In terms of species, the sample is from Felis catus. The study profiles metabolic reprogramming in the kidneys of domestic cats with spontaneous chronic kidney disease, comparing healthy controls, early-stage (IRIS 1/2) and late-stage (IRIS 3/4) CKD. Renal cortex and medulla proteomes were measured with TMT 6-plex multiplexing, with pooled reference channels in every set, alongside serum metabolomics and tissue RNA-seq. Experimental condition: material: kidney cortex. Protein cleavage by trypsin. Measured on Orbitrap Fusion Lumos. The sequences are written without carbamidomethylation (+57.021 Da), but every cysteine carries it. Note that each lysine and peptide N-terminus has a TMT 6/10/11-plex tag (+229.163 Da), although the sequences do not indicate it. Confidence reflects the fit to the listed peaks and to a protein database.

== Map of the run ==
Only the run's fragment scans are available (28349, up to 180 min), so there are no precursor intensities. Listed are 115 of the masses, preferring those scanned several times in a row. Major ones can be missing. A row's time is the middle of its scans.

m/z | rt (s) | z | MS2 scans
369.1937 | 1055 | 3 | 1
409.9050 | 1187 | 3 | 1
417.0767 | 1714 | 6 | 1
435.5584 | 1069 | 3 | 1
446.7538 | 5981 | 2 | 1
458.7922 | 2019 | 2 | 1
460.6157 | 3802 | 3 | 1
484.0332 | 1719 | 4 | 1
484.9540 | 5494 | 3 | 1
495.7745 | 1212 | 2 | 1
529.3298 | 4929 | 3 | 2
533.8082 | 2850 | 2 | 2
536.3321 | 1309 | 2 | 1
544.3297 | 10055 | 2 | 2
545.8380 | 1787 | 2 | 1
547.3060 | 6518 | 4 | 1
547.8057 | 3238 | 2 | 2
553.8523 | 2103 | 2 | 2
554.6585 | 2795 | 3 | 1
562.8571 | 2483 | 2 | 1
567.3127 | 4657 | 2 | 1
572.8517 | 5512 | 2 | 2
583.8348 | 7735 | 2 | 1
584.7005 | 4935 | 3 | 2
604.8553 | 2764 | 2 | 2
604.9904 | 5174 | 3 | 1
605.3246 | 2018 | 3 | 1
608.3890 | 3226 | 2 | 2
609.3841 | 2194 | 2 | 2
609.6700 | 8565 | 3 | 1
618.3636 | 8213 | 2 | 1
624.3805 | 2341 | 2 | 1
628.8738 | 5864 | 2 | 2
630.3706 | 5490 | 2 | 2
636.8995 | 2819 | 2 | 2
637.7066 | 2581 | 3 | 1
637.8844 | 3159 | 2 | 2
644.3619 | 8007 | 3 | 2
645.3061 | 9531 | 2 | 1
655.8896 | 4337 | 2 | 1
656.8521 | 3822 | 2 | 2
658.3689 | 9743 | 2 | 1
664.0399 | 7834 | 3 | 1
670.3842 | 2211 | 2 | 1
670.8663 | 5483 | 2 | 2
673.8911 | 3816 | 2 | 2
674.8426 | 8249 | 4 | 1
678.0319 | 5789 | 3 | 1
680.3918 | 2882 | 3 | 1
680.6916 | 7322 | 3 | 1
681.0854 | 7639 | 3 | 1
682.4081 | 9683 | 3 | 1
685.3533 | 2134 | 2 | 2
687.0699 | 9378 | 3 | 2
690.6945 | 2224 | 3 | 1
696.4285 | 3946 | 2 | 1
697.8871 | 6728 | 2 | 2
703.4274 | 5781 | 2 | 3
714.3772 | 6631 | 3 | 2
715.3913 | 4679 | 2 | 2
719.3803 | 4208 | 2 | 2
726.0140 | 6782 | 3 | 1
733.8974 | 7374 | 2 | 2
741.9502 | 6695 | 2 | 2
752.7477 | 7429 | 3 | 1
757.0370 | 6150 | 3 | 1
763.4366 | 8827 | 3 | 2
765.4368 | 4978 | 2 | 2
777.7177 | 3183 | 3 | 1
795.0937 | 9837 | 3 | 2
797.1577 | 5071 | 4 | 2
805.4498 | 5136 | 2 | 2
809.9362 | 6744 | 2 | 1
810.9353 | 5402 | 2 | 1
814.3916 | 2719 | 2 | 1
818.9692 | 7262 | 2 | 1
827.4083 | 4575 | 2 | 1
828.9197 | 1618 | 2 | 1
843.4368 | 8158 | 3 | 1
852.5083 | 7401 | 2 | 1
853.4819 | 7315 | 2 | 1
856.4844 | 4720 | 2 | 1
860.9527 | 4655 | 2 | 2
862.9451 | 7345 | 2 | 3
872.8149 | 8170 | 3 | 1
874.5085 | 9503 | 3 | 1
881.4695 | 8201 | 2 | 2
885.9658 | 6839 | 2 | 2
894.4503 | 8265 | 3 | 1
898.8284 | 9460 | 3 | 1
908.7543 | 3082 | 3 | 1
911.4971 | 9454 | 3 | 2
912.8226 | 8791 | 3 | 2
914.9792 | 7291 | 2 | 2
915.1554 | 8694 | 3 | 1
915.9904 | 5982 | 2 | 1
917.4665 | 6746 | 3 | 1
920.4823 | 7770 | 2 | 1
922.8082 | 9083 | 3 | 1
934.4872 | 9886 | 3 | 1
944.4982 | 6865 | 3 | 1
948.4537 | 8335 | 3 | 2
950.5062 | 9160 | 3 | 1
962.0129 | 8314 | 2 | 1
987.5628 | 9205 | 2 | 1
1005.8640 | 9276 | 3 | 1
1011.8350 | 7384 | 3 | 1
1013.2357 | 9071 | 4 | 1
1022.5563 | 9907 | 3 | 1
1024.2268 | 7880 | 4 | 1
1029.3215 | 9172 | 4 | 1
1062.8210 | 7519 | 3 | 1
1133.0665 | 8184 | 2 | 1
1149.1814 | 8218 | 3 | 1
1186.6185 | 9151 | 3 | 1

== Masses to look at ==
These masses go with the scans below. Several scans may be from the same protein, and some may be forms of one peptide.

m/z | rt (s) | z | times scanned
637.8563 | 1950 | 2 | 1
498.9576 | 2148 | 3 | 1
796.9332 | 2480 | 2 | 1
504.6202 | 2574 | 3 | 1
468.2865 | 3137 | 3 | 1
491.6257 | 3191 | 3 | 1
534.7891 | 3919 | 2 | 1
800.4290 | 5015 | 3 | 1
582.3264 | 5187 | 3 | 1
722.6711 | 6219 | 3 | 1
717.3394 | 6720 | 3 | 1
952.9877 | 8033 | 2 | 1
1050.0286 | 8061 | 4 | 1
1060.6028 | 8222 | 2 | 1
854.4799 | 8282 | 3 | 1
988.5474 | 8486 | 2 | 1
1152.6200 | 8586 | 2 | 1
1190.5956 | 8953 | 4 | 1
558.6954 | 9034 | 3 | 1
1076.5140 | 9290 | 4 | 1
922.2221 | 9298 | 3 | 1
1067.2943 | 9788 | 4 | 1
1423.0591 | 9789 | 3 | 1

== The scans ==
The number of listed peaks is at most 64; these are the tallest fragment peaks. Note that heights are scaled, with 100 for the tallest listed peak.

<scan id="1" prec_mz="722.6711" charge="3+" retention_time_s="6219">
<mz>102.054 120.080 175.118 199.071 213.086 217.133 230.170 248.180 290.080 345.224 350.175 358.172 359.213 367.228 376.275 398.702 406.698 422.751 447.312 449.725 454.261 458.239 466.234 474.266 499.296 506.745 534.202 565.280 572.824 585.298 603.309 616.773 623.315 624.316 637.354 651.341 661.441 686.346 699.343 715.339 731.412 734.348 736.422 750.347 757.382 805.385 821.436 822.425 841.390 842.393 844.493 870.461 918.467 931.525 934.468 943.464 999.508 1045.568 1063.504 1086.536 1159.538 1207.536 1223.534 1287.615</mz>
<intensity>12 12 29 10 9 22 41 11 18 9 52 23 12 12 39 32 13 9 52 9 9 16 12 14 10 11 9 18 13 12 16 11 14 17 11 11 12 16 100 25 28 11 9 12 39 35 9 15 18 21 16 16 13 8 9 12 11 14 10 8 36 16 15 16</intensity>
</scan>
Marked peaks:
* 102.054 = immonium E
* 120.080 = immonium F
* 175.118 = y1
* 230.170 = cleaved tag
* 345.224 = y3
* 350.175 = b4^2
* 367.228 = b1
* 398.702 = b5^2
* 454.261 = b2
* 474.266 = y4
* 534.202 = int PFCE
* 585.298 = b3
* 603.309 = y5
* 616.773 = b8^2
* 686.346 = y6-CH4SO
* 699.343 = b4
* 750.347 = y6
* 757.382 = y7-CH4SO
* 870.461 = y8-CH4SO
* 934.468 = y8
* 943.464 = b6
* 999.508 = y9-CH4SO
* 1063.504 = y9
* 1159.538 = y10-CH4SO
* 1223.534 = y10
Possible peptides:
1. HSMNPFCEIAM(ox)EEAVR, probability 0.99
Source protein: Electron transfer flavoprotein subunit beta (Etfb, M3VZA6)

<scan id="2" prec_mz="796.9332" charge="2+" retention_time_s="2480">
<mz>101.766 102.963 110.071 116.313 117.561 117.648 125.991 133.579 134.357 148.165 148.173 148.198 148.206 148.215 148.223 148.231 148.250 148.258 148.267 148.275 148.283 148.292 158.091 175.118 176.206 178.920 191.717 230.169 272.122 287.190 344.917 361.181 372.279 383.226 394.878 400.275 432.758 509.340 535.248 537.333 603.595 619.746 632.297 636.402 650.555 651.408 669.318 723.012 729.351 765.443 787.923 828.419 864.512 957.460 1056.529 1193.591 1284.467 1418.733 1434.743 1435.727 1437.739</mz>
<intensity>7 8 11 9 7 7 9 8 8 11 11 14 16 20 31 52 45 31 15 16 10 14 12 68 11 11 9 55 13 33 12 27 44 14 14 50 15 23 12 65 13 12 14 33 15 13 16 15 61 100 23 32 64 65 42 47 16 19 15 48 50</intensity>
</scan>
Marked peaks:
* 110.071 = immonium H
* 158.091 = y1-NH3
* 175.118 = y1
* 230.169 = cleaved tag
* 272.122 = int AAE
* 287.190 = b1
* 361.181 = y3
* 372.279 = a2
* 400.275 = b2
* 432.758 = b6^2
* 509.340 = a3
* 537.333 = b3
* 632.297 = y6
* 636.402 = b4
* 729.351 = y7
* 765.443 = b5
* 787.923 = prec-H2O^2
* 828.419 = y8
* 864.512 = b6
* 957.460 = y9
* 1056.529 = y10
* 1193.591 = y11
* 1418.733 = b12
Possible peptides:
1. GIHVEVPAAEADR, probability 0.99
Source protein: Electron transfer flavoprotein subunit beta (Etfb, M3VZA6)

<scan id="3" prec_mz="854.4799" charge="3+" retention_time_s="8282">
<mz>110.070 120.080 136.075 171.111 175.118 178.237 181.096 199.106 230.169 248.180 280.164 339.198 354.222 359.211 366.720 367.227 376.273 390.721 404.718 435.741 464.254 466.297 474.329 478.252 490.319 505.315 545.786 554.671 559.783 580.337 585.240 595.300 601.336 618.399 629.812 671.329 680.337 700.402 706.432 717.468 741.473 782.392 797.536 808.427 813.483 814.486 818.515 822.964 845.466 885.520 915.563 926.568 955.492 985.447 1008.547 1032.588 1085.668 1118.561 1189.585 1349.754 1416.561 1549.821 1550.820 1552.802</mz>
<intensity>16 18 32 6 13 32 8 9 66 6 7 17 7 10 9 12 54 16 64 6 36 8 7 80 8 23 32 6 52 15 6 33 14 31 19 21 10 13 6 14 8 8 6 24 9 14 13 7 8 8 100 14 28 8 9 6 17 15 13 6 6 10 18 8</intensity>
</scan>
Marked peaks:
* 110.070 = immonium H
* 120.080 = immonium F
* 136.075 = immonium Y
* 171.111 = int GL
* 181.096 = int PT-H2O
* 199.106 = int PT
* 230.169 = cleaved tag
* 339.198 = b5^2
* 367.227 = b1
* 376.273 = y1
* 404.718 = b6^2
* 466.297 = b2
* 478.252 = b7^2
* 505.315 = y2
* 559.783 = b8^2
* 580.337 = b4
* 595.300 = b9^2
* 618.399 = y3
* 629.812 = b10-H2O^2
* 680.337 = b11-H2O^2
* 717.468 = y4
* 808.427 = b6
* 818.515 = y5
* 915.563 = y6
* 955.492 = b7
* 1085.668 = y8
* 1118.561 = b8
* 1189.585 = b9
Possible peptides:
1. HVGGPMFYASTVGLPTVLEK, probability 0.99
Source protein: Peroxisomal bifunctional enzyme (EHHADH, A0ABI8A615)

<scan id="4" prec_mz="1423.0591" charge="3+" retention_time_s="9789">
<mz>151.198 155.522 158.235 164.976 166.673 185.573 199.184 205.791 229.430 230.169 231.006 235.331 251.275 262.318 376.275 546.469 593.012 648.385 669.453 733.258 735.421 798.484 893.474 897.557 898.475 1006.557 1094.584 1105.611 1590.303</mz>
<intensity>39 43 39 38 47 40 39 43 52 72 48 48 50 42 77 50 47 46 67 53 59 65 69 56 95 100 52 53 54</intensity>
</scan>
Marked peaks:
* 230.169 = cleaved tag
* 376.275 = y1
* 648.385 = y4
* 735.421 = y5
* 893.474 = b5
* 898.475 = y6
* 1006.557 = b6
Possible peptides:
1. YNCLLLVDSVASLCGTPIYMDQQGIDVLYSGSQK with an M+1 precursor, probability 0.60
Source protein: Alanine--glyoxylate aminotransferase (AGXT, P41689), if the peptide is right

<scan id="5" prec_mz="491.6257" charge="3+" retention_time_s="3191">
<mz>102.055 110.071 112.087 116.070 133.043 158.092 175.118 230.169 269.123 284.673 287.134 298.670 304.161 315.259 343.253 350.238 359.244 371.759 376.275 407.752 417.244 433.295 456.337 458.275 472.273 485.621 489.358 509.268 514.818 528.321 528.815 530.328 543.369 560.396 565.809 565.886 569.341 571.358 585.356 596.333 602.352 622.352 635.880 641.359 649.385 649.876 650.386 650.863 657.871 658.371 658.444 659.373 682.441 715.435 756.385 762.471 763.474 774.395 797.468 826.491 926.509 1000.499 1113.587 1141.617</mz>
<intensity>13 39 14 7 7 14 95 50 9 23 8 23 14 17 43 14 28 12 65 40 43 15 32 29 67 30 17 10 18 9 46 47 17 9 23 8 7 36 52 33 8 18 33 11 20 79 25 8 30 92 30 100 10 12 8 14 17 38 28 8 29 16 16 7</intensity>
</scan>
Marked peaks:
* 102.055 = immonium E
* 112.087 = immonium R-NH3
* 158.092 = y1-NH3
* 175.118 = y1
* 230.169 = cleaved tag
* 287.134 = y2-NH3
* 304.161 = y2
* 315.259 = a1
* 343.253 = b1
* 350.238 = b4^2
* 407.752 = b5^2
* 417.244 = y3
* 456.337 = b2
* 472.273 = b6^2
* 485.621 = prec-H2O^3
* 509.268 = y8^2
* 528.815 = b7^2
* 530.328 = y4
* 543.369 = b3
* 565.809 = y9^2
* 585.356 = b8^2
* 641.359 = y5-H2O
* 649.876 = b9^2
* 659.373 = y5
* 682.441 = b4-NH3
* 756.385 = y6-H2O
* 774.395 = y6
* 797.468 = b5-NH3
* 926.509 = b6-NH3
* 1000.499 = y8-NH3
* 1113.587 = y9-NH3
Possible peptides:
1. IISRDEILER, probability 0.99
Source protein: Peroxisomal bifunctional enzyme (EHHADH, A0ABI8A615)

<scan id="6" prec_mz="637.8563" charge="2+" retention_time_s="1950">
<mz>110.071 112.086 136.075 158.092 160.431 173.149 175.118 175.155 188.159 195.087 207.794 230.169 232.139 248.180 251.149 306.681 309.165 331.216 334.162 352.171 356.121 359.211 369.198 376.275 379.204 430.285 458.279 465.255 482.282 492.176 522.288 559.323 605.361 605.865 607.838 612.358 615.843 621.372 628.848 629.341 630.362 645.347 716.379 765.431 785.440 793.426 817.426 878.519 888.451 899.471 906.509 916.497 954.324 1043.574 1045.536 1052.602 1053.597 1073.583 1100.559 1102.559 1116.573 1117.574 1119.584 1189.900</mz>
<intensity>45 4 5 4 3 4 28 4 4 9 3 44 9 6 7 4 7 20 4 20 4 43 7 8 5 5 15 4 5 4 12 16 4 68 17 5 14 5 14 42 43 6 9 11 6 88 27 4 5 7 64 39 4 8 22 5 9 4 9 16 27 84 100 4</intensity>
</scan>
Marked peaks:
* 110.071 = immonium H
* 112.086 = immonium R-NH3
* 136.075 = immonium Y
* 158.092 = y1-NH3
* 175.118 = y1
* 195.087 = int HG
* 230.169 = cleaved tag
* 232.139 = y2
* 251.149 = int LH
* 331.216 = a1
* 352.171 = y3-NH3
* 359.211 = b1
* 369.198 = y3
* 430.285 = a2
* 458.279 = b2
* 465.255 = y4-NH3
* 482.282 = y4
* 522.288 = b7^2
* 559.323 = b3
* 612.358 = b4-H2O
* 628.848 = prec-H2O^2
* 629.341 = prec-NH3^2
* 630.362 = b4
* 645.347 = y5
* 716.379 = y6
* 765.431 = a5
* 793.426 = b5
* 817.426 = y7
* 878.519 = a6
* 899.471 = y8-NH3
* 906.509 = b6
* 916.497 = y8
* 1043.574 = b7
Possible peptides:
1. EVTAYLHGR, probability 0.99
Source protein: Alanine--glyoxylate aminotransferase (AGXT, P41689)

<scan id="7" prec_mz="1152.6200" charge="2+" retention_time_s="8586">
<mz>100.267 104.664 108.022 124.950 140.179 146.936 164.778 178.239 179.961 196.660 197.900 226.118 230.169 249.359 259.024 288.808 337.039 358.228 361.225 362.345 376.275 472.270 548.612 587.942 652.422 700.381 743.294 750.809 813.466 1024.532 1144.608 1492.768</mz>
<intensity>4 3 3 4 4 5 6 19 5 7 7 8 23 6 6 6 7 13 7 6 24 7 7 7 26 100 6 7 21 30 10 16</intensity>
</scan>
Marked peaks:
* 226.118 = int PQ
* 230.169 = cleaved tag
* 358.228 = b1
* 376.275 = y1
* 472.270 = b2
* 652.422 = y3
* 700.381 = b4
* 813.466 = b5
* 1024.532 = y6
Possible peptides:
1. QNLDIPQLEPCDYLK, probability 0.99
Source protein: Peroxisomal bifunctional enzyme (EHHADH, A0ABI8A615)

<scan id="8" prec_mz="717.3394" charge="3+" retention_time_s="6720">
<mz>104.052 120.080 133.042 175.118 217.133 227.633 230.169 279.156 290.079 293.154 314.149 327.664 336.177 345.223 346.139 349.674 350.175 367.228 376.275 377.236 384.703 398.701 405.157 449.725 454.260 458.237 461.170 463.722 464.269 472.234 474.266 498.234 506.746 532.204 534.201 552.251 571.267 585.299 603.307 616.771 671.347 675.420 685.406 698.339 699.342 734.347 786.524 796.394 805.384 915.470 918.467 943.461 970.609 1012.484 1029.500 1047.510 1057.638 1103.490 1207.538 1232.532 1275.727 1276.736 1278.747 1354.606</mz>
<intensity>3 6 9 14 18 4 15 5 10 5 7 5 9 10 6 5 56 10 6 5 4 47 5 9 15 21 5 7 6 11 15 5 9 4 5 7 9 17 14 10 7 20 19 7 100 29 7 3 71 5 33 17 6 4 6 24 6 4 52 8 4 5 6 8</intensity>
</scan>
Relative to scan 1, the neutral mass is about 16.00 Da lighter. The peaks in common include that scan's b4^2, b5^2, b6, b8^2, y1, y3, y4 and y5. Shifted by that mass: that scan's y6 to 734.347, y8 to 918.467, y9 to 1047.510, y10 to 1207.538.
Marked peaks:
* 104.052 = immonium M
* 120.080 = immonium F
* 133.042 = immonium C(cam)
* 175.118 = y1
* 227.633 = b2^2
* 230.169 = cleaved tag
* 290.079 = int CE
* 293.154 = b3^2
* 345.223 = y3
* 350.175 = b4^2
* 367.228 = b1
* 398.701 = b5^2
* 405.157 = int PFC
* 454.260 = b2
* 461.170 = int AMEE
* 463.722 = b6-NH3^2
* 472.234 = b6^2
* 474.266 = y4
* 534.201 = int PFCE
* 552.251 = b7^2
* 585.299 = b3
* 603.307 = y5
* 616.771 = b8^2
* 671.347 = a4
* 699.342 = b4
* 734.347 = y6
* 796.394 = b5
* 805.384 = y7
* 915.470 = a6
* 918.467 = y8
* 943.461 = b6
* 1029.500 = y9-H2O
* 1047.510 = y9
* 1103.490 = b7
* 1207.538 = y10
* 1232.532 = b8
* 1354.606 = y11
Possible peptides:
1. HSMNPFCEIAMEEAVR, probability 0.99
Source protein: Electron transfer flavoprotein subunit beta (Etfb, M3VZA6)

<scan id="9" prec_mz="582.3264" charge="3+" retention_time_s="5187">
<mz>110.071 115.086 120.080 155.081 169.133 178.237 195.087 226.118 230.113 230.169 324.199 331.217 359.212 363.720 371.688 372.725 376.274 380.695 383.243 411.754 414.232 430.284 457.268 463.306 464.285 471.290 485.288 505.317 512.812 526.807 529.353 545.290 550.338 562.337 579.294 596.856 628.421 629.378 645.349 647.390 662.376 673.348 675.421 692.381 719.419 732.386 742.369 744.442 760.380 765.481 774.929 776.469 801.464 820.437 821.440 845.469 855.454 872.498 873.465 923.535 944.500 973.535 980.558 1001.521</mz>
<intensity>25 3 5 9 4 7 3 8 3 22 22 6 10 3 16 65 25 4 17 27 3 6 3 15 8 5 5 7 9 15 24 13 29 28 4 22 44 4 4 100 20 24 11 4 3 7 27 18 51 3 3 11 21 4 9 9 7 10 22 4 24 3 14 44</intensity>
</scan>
Marked peaks:
* 155.081 = int GP
* 226.118 = int AGP
* 230.169 = cleaved tag
* 324.199 = y4^2
* 331.217 = a1
* 359.212 = b1
* 363.720 = y5-H2O^2
* 372.725 = y5^2
* 376.274 = y1
* 463.306 = y2
* 545.290 = b2
* 550.338 = y3
* 629.378 = y4-H2O
* 645.349 = a3
* 647.390 = y4
* 673.348 = b3
* 732.386 = a4
* 742.369 = b4-H2O
* 744.442 = y5
* 760.380 = b4
* 801.464 = y6
* 845.469 = a5
* 855.454 = b5-H2O
* 872.498 = y7
* 873.465 = b5
* 944.500 = b6
* 1001.521 = b7
Possible peptides:
1. EWQSLAGPPSSK, probability 0.99
Source protein: Peroxisomal bifunctional enzyme (EHHADH, A0ABI8A615)

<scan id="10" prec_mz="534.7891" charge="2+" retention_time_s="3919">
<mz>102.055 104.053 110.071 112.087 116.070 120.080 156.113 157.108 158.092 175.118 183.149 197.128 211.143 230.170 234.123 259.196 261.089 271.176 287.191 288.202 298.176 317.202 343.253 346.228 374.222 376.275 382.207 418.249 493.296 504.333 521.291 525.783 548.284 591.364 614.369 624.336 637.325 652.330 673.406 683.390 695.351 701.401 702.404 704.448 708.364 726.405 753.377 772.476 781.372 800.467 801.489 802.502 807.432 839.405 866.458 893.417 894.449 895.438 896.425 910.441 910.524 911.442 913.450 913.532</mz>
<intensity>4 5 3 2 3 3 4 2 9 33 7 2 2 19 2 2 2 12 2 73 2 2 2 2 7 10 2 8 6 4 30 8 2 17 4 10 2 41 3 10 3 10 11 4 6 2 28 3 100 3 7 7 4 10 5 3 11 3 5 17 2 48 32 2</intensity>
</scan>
Marked peaks:
* 102.055 = immonium E
* 104.053 = immonium M
* 112.087 = immonium R-NH3
* 120.080 = immonium F
* 157.108 = y1-H2O
* 158.092 = y1-NH3
* 175.118 = y1
* 230.170 = cleaved tag
* 259.196 = a1
* 261.089 = int ME
* 271.176 = y2-NH3
* 287.191 = b1
* 288.202 = y2
* 346.228 = a2
* 374.222 = b2
* 493.296 = a3
* 521.291 = b3
* 525.783 = prec-H2O^2
* 548.284 = y4
* 624.336 = a4
* 652.330 = b4
* 695.351 = y5
* 753.377 = a5
* 781.372 = b5
* 866.458 = a6
* 894.449 = b6
Possible peptides:
1. GSFMELR, probability 0.99
Source protein: NAD(+) diphosphatase (NUDT13, A0ABI7ZQ66)
Likely also present: STPVSVPISQK [z=3] - y1 376.275, b2 418.249, y2 504.333, y3 591.364, b4 614.369, b5 701.401, y4 704.448, b6 800.467

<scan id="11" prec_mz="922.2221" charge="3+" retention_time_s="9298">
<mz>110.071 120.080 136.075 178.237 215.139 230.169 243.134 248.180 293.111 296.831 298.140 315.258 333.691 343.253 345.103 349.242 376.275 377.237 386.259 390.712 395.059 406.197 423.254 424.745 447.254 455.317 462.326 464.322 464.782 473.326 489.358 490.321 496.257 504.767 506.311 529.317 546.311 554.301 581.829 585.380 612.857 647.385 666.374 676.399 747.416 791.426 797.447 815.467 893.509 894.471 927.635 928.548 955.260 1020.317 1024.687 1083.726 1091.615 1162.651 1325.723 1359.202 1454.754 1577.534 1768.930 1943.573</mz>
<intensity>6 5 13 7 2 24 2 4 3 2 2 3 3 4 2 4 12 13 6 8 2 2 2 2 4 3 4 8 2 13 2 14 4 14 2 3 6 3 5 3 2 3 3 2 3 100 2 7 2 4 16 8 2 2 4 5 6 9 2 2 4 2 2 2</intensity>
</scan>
Marked peaks: no ion series assigned
Possible peptides: unidentified
A peptide near this m/z would explain some peaks: ILEETLYAYELLGVPKPK [z=3] - y1 376.275, y2 473.326, b3 585.380, b5 815.467, y4 927.635, y6 1083.726, b7 1091.615, b8 1162.651, b9 1325.723, b10 1454.754

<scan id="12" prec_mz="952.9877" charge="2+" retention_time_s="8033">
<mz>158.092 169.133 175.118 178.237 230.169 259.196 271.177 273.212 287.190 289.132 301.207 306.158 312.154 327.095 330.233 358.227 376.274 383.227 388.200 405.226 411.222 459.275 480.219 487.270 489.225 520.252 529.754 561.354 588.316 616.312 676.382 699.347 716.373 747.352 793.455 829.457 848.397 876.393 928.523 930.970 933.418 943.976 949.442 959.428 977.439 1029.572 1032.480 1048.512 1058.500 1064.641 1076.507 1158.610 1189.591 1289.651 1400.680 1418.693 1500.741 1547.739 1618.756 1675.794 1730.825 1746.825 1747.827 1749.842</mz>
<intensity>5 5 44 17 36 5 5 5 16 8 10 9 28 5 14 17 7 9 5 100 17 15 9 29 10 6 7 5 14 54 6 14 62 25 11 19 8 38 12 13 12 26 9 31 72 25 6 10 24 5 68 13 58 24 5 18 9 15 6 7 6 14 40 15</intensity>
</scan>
Marked peaks:
* 158.092 = y1-NH3
* 175.118 = y1
* 230.169 = cleaved tag
* 259.196 = a1
* 287.190 = b1
* 289.132 = y2-NH3
* 306.158 = y2
* 312.154 = int PVD
* 330.233 = a2
* 358.227 = b2
* 388.200 = y3-NH3
* 405.226 = y3
* 411.222 = int PVDV
* 459.275 = a3
* 487.270 = b3
* 520.252 = y4
* 588.316 = a4
* 616.312 = b4
* 699.347 = y6-NH3
* 716.373 = y6
* 747.352 = b5
* 829.457 = y7
* 848.397 = a6
* 876.393 = b6
* 928.523 = y8
* 943.976 = prec-H2O^2
* 949.442 = a7
* 959.428 = b7-H2O
* 977.439 = b7
* 1029.572 = y9
* 1048.512 = a8
* 1058.500 = b8-H2O
* 1076.507 = b8
* 1158.610 = y10
* 1189.591 = b9
* 1289.651 = y11
* 1400.680 = y12-H2O
* 1418.693 = y12
* 1500.741 = b12
* 1547.739 = y13
Possible peptides:
1. GAEEMETVIPVDVMR, probability 0.99
Source protein: DJ-1/PfpI domain-containing protein (PARK7, A0ABI7ZWL6)

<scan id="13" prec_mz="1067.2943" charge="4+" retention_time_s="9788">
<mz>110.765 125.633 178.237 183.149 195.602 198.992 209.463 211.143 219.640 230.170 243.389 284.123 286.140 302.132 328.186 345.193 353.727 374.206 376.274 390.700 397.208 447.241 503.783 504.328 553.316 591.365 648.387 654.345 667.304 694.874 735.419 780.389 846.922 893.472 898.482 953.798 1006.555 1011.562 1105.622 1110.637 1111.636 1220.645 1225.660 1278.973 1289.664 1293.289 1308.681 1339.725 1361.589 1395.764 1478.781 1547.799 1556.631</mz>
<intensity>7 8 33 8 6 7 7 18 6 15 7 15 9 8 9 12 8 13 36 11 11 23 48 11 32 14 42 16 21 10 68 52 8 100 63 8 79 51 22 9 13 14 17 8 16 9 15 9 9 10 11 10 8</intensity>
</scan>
Marked peaks:
* 183.149 = int PI-CO
* 211.143 = int PI
* 230.170 = cleaved tag
* 284.123 = int VDS-H2O
* 286.140 = int GID
* 302.132 = int VDS
* 328.186 = int LVD
* 374.206 = int PIY
* 376.274 = y1
* 504.328 = y2
* 591.365 = y3
* 648.387 = y4
* 667.304 = b3
* 735.419 = y5
* 780.389 = b4
* 893.472 = b5
* 898.482 = y6
* 1006.555 = b6
* 1011.562 = y7
* 1105.622 = b7
* 1110.637 = y8
* 1220.645 = b8
* 1225.660 = y9
* 1289.664 = b9-H2O
* 1395.764 = y11
* 1547.799 = b12-NH3
Possible peptides:
1. YNCLLLVDSVASLCGTPIYMDQQGIDVLYSGSQK, probability 0.90
Source protein: Alanine--glyoxylate aminotransferase (AGXT, P41689)

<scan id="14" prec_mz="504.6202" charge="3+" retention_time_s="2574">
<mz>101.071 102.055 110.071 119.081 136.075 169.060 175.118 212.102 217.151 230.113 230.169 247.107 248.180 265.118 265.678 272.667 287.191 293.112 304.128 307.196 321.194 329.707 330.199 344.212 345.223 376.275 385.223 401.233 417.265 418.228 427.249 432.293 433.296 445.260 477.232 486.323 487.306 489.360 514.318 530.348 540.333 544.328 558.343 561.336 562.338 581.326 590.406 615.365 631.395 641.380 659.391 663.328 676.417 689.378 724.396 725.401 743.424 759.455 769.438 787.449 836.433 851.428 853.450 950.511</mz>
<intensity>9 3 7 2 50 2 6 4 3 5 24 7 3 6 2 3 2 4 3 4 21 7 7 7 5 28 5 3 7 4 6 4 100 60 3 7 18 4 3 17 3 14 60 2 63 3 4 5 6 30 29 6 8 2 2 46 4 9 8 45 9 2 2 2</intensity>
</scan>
Marked peaks:
* 101.071 = immonium Q
* 102.055 = immonium E
* 136.075 = immonium Y
* 212.102 = int TQ-H2O
* 217.151 = y2^2
* 230.113 = int TQ
* 230.169 = cleaved tag
* 265.118 = int YE-CO
* 272.667 = y3-H2O^2
* 287.191 = b1
* 293.112 = int YE
* 344.212 = b2
* 376.275 = y1
* 417.265 = a3
* 418.228 = y5-H2O^2
* 427.249 = b3-H2O
* 433.296 = y2
* 445.260 = b3
* 530.348 = a4
* 540.333 = b4-H2O
* 544.328 = y3-H2O
* 558.343 = b4
* 562.338 = y3
* 631.395 = a5
* 641.380 = b5-H2O
* 659.391 = b5
* 725.401 = y4
* 759.455 = a6
* 769.438 = b6-H2O
* 787.449 = b6
* 836.433 = y5-NH3
* 950.511 = b7
Possible peptides:
1. GGTLTQYEGK, probability 0.99
Source protein: UTP--glucose-1-phosphate uridylyltransferase (UGP2, A0ABI7VS35)

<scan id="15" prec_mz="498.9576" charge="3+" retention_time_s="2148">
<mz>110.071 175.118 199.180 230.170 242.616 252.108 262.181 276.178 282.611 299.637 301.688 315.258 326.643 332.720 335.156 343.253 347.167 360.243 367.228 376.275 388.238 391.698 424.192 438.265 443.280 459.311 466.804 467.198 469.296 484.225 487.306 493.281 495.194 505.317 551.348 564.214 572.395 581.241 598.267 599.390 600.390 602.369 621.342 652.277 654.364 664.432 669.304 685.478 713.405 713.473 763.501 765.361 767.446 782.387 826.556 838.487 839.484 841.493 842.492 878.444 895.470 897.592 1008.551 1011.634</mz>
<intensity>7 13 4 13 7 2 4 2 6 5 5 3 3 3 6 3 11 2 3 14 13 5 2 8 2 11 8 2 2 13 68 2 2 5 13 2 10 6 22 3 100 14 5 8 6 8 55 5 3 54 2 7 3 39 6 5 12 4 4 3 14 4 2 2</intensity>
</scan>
Marked peaks:
* 110.071 = immonium H
* 175.118 = y1
* 230.170 = cleaved tag
* 242.616 = y4^2
* 252.108 = int NH
* 299.637 = y5^2
* 326.643 = y6-NH3^2
* 335.156 = y6^2
* 347.167 = y3
* 360.243 = a2
* 388.238 = b2
* 391.698 = y7^2
* 459.311 = a3
* 467.198 = y4-NH3
* 469.296 = b3-H2O
* 484.225 = y4
* 487.306 = b3
* 493.281 = prec-NH3^3
* 572.395 = a4
* 581.241 = y5-NH3
* 598.267 = y5
* 600.390 = b4
* 652.277 = y6-NH3
* 669.304 = y6
* 685.478 = a5
* 713.473 = b5
* 765.361 = y7-NH3
* 782.387 = y7
* 826.556 = b6
* 878.444 = y8-NH3
* 895.470 = y8
* 897.592 = b7
* 1008.551 = y9
* 1011.634 = b8
Possible peptides:
1. GTVIIIANHGDR, probability 0.99
Source protein: UTP--glucose-1-phosphate uridylyltransferase (UGP2, A0ABI7VS35)

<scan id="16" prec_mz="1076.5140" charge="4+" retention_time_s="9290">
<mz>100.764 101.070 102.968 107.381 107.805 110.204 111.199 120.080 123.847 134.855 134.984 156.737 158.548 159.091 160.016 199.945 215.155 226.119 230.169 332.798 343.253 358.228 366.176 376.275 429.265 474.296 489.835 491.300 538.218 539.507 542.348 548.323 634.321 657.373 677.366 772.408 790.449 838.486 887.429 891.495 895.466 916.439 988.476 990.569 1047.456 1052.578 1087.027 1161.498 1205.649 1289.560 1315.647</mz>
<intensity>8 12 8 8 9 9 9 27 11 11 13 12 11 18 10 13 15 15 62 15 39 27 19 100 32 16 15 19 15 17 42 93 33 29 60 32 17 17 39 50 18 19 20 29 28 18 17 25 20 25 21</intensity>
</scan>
Marked peaks:
* 101.070 = immonium Q
* 120.080 = immonium F
* 159.091 = immonium W
* 226.119 = int PQ
* 230.169 = cleaved tag
* 358.228 = b1
* 376.275 = y1
* 429.265 = b2
* 491.300 = y2
* 542.348 = b3
* 548.323 = y3
* 657.373 = b4
* 677.366 = y4
* 772.408 = b5
* 790.449 = y5
* 887.429 = b6
* 891.495 = y6
* 895.466 = y15-NH3^2
* 990.569 = y7
* 1047.456 = b7
* 1161.498 = b8
* 1205.649 = y9
* 1289.560 = b9
Possible peptides:
1. QAIDDDCNQTGQMTAGFLDWPQGTFASQVTLEGDK, probability 0.99
Source protein: Electron transfer flavoprotein subunit beta (Etfb, M3VZA6)

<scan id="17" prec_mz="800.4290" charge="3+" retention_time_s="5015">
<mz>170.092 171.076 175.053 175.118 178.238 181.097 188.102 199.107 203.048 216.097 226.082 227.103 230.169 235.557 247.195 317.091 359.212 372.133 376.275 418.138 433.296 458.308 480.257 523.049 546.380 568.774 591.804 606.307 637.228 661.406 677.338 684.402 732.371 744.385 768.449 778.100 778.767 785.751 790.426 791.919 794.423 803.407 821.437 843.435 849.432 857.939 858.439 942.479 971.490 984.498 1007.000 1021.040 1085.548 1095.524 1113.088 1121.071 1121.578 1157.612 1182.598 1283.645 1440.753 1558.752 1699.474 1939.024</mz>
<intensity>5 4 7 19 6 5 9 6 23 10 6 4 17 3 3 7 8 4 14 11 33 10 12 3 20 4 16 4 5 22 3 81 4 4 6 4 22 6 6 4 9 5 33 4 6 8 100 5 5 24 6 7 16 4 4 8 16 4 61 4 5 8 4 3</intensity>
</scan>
Marked peaks:
* 175.118 = y1
* 216.097 = int SGA
* 230.169 = cleaved tag
* 359.212 = b1
* 458.308 = y4
* 480.257 = b8^2
* 684.402 = y6
* 732.371 = b6
* 744.385 = b14^2
* 790.426 = y15-NH3^2
* 791.919 = b15-H2O^2
* 794.423 = prec-H2O^3
* 803.407 = b7
* 849.432 = b16-H2O^2
* 858.439 = b16^2
* 942.479 = b8-NH3
* 971.490 = b18^2
* 1007.000 = b19^2
* 1021.040 = y21^2
* 1113.088 = b21^2
* 1157.612 = y11
* 1440.753 = y14
Possible peptides:
1. EAGTSGARPSVSGTLDPEALVR, probability 0.90
Source protein: Solute carrier family 12 member 3 (SLC12A3, A0ABI7W2V1)

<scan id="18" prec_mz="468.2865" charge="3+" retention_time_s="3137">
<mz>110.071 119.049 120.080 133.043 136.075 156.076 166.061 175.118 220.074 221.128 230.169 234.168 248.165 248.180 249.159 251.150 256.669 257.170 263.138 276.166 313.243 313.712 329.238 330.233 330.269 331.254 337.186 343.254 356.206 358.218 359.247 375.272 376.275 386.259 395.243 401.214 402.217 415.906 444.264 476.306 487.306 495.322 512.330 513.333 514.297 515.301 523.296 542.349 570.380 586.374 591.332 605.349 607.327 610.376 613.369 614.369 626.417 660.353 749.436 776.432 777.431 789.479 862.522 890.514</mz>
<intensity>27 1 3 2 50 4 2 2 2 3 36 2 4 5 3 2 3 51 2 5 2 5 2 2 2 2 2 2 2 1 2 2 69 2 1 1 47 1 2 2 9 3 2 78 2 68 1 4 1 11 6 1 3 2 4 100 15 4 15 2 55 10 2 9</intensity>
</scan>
Marked peaks:
* 110.071 = immonium H
* 136.075 = immonium Y
* 230.169 = cleaved tag
* 251.150 = int IH
* 257.170 = y2^2
* 263.138 = int VY
* 313.712 = y3^2
* 359.247 = y1-NH3
* 376.275 = y1
* 395.243 = y4^2
* 402.217 = b2
* 487.306 = a3
* 495.322 = y2-H2O
* 513.333 = y2
* 515.301 = b3
* 586.374 = a4
* 614.369 = b4
* 626.417 = y3
* 749.436 = a5
* 777.431 = b5
* 789.479 = y4
* 862.522 = a6
* 890.514 = b6
Possible peptides:
1. GDIVYIHK, probability 0.99
Source protein: Sorbin and SH3 domain containing 3 (SORBS3, A0ABI8A3M1)

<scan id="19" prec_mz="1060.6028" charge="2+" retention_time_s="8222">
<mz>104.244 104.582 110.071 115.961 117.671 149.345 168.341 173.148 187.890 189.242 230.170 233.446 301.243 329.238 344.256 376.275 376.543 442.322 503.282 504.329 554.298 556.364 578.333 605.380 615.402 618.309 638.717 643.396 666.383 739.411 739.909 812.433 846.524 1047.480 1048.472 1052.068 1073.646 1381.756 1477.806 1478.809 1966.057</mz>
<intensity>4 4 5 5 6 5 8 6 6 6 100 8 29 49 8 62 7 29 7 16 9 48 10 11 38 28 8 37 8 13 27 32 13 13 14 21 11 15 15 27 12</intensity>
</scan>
Marked peaks:
* 230.170 = cleaved tag
* 301.243 = a1
* 329.238 = b1
* 376.275 = y1
* 442.322 = b2
* 556.364 = b3
* 578.333 = y3
* 615.402 = a4
* 643.396 = b4
* 739.411 = y12^2
* 812.433 = y5
* 1477.806 = y12
Possible peptides:
1. VLNSPPGTSLISFSDK, probability 0.90
Source protein: Alanine--glyoxylate aminotransferase (AGXT, P41689)

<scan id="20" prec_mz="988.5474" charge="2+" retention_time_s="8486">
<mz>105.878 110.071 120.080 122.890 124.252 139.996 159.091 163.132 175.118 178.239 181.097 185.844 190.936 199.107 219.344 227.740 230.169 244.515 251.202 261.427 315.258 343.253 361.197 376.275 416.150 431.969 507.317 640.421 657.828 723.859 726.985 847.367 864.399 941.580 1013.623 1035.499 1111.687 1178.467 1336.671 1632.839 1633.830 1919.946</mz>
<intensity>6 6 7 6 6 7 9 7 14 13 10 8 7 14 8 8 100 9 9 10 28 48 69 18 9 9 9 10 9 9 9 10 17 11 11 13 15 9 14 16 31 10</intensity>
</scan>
Marked peaks:
* 159.091 = immonium W
* 175.118 = y1
* 230.169 = cleaved tag
* 315.258 = a1
* 343.253 = b1
* 361.197 = y2
* 640.421 = b4
* 847.367 = y7-NH3
* 864.399 = y7
* 941.580 = b7
* 1111.687 = b9
* 1632.839 = y15
* 1633.830 = y15 M+1
Possible peptides:
1. LPTVTTVAVPAGYDWR with an M+1 precursor, probability 0.90
Source protein: Alanine--glyoxylate aminotransferase (AGXT, P41689)

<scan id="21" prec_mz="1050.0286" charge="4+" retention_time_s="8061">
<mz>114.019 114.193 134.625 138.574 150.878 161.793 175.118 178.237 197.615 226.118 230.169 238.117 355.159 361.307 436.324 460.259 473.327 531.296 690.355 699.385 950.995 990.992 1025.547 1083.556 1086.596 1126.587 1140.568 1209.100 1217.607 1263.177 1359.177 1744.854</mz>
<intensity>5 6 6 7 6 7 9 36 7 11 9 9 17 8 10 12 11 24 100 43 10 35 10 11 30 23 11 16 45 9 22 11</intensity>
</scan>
Marked peaks:
* 175.118 = y1
* 226.118 = int PQ
* 230.169 = cleaved tag
* 355.159 = int PQE
* 460.259 = b2
* 531.296 = b3
* 690.355 = y6
* 699.385 = b5
* 990.992 = y18^2
* 1025.547 = b9
* 1126.587 = b10
* 1140.568 = y21^2
* 1209.100 = y23-NH3^2
* 1217.607 = y23^2
* 1359.177 = y25^2
Possible peptides:
1. TEAPAPASATPQEPWPGPTTPSPTSRPPWAVDPAFAER, probability 0.90
Source protein: PDZ and LIM domain protein 7 (PDLIM7, A0ABI7Y8F4)

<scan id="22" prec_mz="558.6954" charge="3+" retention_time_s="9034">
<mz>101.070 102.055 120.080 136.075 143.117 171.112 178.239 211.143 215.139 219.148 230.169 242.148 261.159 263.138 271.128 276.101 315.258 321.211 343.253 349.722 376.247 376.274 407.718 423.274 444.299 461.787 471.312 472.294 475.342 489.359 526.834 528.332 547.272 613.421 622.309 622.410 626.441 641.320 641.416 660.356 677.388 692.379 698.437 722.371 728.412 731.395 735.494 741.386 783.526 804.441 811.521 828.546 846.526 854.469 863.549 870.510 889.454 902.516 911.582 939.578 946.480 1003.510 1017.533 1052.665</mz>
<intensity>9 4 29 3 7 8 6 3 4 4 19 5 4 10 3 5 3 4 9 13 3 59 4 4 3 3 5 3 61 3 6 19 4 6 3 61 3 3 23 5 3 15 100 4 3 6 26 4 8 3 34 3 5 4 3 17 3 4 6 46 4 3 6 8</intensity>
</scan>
Marked peaks:
* 101.070 = immonium Q
* 120.080 = immonium F
* 143.117 = int GL-CO
* 171.112 = int GL
* 230.169 = cleaved tag
* 242.148 = int LQ
* 261.159 = int LF
* 315.258 = a1
* 343.253 = b1
* 376.274 = y1
* 471.312 = b2
* 475.342 = y2
* 528.332 = b3
* 613.421 = a4
* 622.410 = y3
* 641.416 = b4
* 698.437 = b5
* 735.494 = y4
* 783.526 = a6
* 811.521 = b6
* 846.526 = y5-NH3
* 863.549 = y5
* 911.582 = a7
* 939.578 = b7
* 1052.665 = b8
Possible peptides:
1. LQGLGLQLFVK, probability 0.99
Source protein: Alanine--glyoxylate aminotransferase (AGXT, P41689)

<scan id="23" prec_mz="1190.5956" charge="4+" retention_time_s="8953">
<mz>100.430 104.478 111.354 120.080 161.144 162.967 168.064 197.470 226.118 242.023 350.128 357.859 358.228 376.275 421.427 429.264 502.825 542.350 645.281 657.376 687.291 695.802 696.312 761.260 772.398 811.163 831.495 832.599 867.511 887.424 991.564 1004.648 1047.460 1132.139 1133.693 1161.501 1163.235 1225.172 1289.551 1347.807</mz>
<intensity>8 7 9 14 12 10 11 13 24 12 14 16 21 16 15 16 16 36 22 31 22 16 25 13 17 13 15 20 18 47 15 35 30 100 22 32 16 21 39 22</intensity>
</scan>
Compared with scan 16, this peptide measures about 456.33 Da heavier. The peaks in common include scan 16's b3, b4, b5, b6, b7, b8, b9 and y1. Shifted by that mass: that scan's y3 to 1004.648 (y5 here), y4 to 1133.693 (y6 here), y6 to 1347.807 (y8 here).
Marked peaks:
* 120.080 = immonium F
* 226.118 = int PQ
* 358.228 = b1
* 376.275 = y1
* 429.264 = b2
* 502.825 = y5^2
* 542.350 = b3
* 657.376 = b4
* 772.398 = b5
* 831.495 = y11^2
* 832.599 = y3
* 887.424 = b6
* 1004.648 = y5
* 1047.460 = b7
* 1132.139 = y17^2
* 1133.693 = y6
* 1161.501 = b8
* 1225.172 = y18^2
* 1289.551 = b9
* 1347.807 = y8
Possible peptides:
1. QAIDDDCNQTGQMTAGFLDWPQGTFASQVTLEGDKVK, probability 0.90
Source protein: Electron transfer flavoprotein subunit beta (Etfb, M3VZA6)

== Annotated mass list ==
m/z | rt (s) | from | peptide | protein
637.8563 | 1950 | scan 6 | EVTAYLHGR | AGXT
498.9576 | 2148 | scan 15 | GTVIIIANHGDR | UGP2
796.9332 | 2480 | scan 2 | GIHVEVPAAEADR | Etfb
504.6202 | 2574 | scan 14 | GGTLTQYEGK | UGP2
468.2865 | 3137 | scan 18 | GDIVYIHK | SORBS3
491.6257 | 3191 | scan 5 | IISRDEILER | EHHADH
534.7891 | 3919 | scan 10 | GSFMELR | NUDT13
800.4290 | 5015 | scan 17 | EAGTSGARPSVSGTLDPEALVR | SLC12A3
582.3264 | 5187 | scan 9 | EWQSLAGPPSSK | EHHADH
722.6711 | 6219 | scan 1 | HSMNPFCEIAM(ox)EEAVR | Etfb
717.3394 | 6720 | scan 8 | HSMNPFCEIAMEEAVR | Etfb
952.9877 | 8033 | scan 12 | GAEEMETVIPVDVMR | PARK7
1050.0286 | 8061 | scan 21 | TEAPAPASATPQEPWPGPTTPSPTSRPPWAVDPAFAER | PDLIM7
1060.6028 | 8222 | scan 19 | VLNSPPGTSLISFSDK | AGXT
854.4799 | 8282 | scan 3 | HVGGPMFYASTVGLPTVLEK | EHHADH
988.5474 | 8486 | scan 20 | LPTVTTVAVPAGYDWR with an M+1 precursor | AGXT
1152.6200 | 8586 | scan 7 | QNLDIPQLEPCDYLK | EHHADH
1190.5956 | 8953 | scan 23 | QAIDDDCNQTGQMTAGFLDWPQGTFASQVTLEGDKVK | Etfb
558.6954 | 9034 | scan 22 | LQGLGLQLFVK | AGXT
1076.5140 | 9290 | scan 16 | QAIDDDCNQTGQMTAGFLDWPQGTFASQVTLEGDK | Etfb
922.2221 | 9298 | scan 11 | unlabelled | -
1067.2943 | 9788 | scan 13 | YNCLLLVDSVASLCGTPIYMDQQGIDVLYSGSQK | AGXT
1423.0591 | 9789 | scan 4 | YNCLLLVDSVASLCGTPIYMDQQGIDVLYSGSQK with an M+1 precursor (uncertain) | AGXT, if the peptide is right

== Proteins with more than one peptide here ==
- Scans 1, 2, 8, 16 and 23: 4 peptides of Electron transfer flavoprotein subunit beta (Etfb, M3VZA6). These scans cover residues 36-51, 86-98 and 125-161 of its 255 residues.
- Scans 3, 5, 7 and 9: 4 peptides of Peroxisomal bifunctional enzyme (EHHADH, A0ABI8A615). These scans cover residues 696-705, 742-761, 768-782 and 794-805 of its 806 residues.
- Scans 6, 13, 19, 20 and 22: 5 peptides of Alanine--glyoxylate aminotransferase (AGXT, P41689). These scans cover residues 198-247, 315-334 and 340-355 of its 414 residues. Scan 4 may belong here too.
- Scans 14 and 15: 2 peptides of UTP--glucose-1-phosphate uridylyltransferase (UGP2, A0ABI7VS35). These scans cover residues 292-301 and 474-485 of its 508 residues.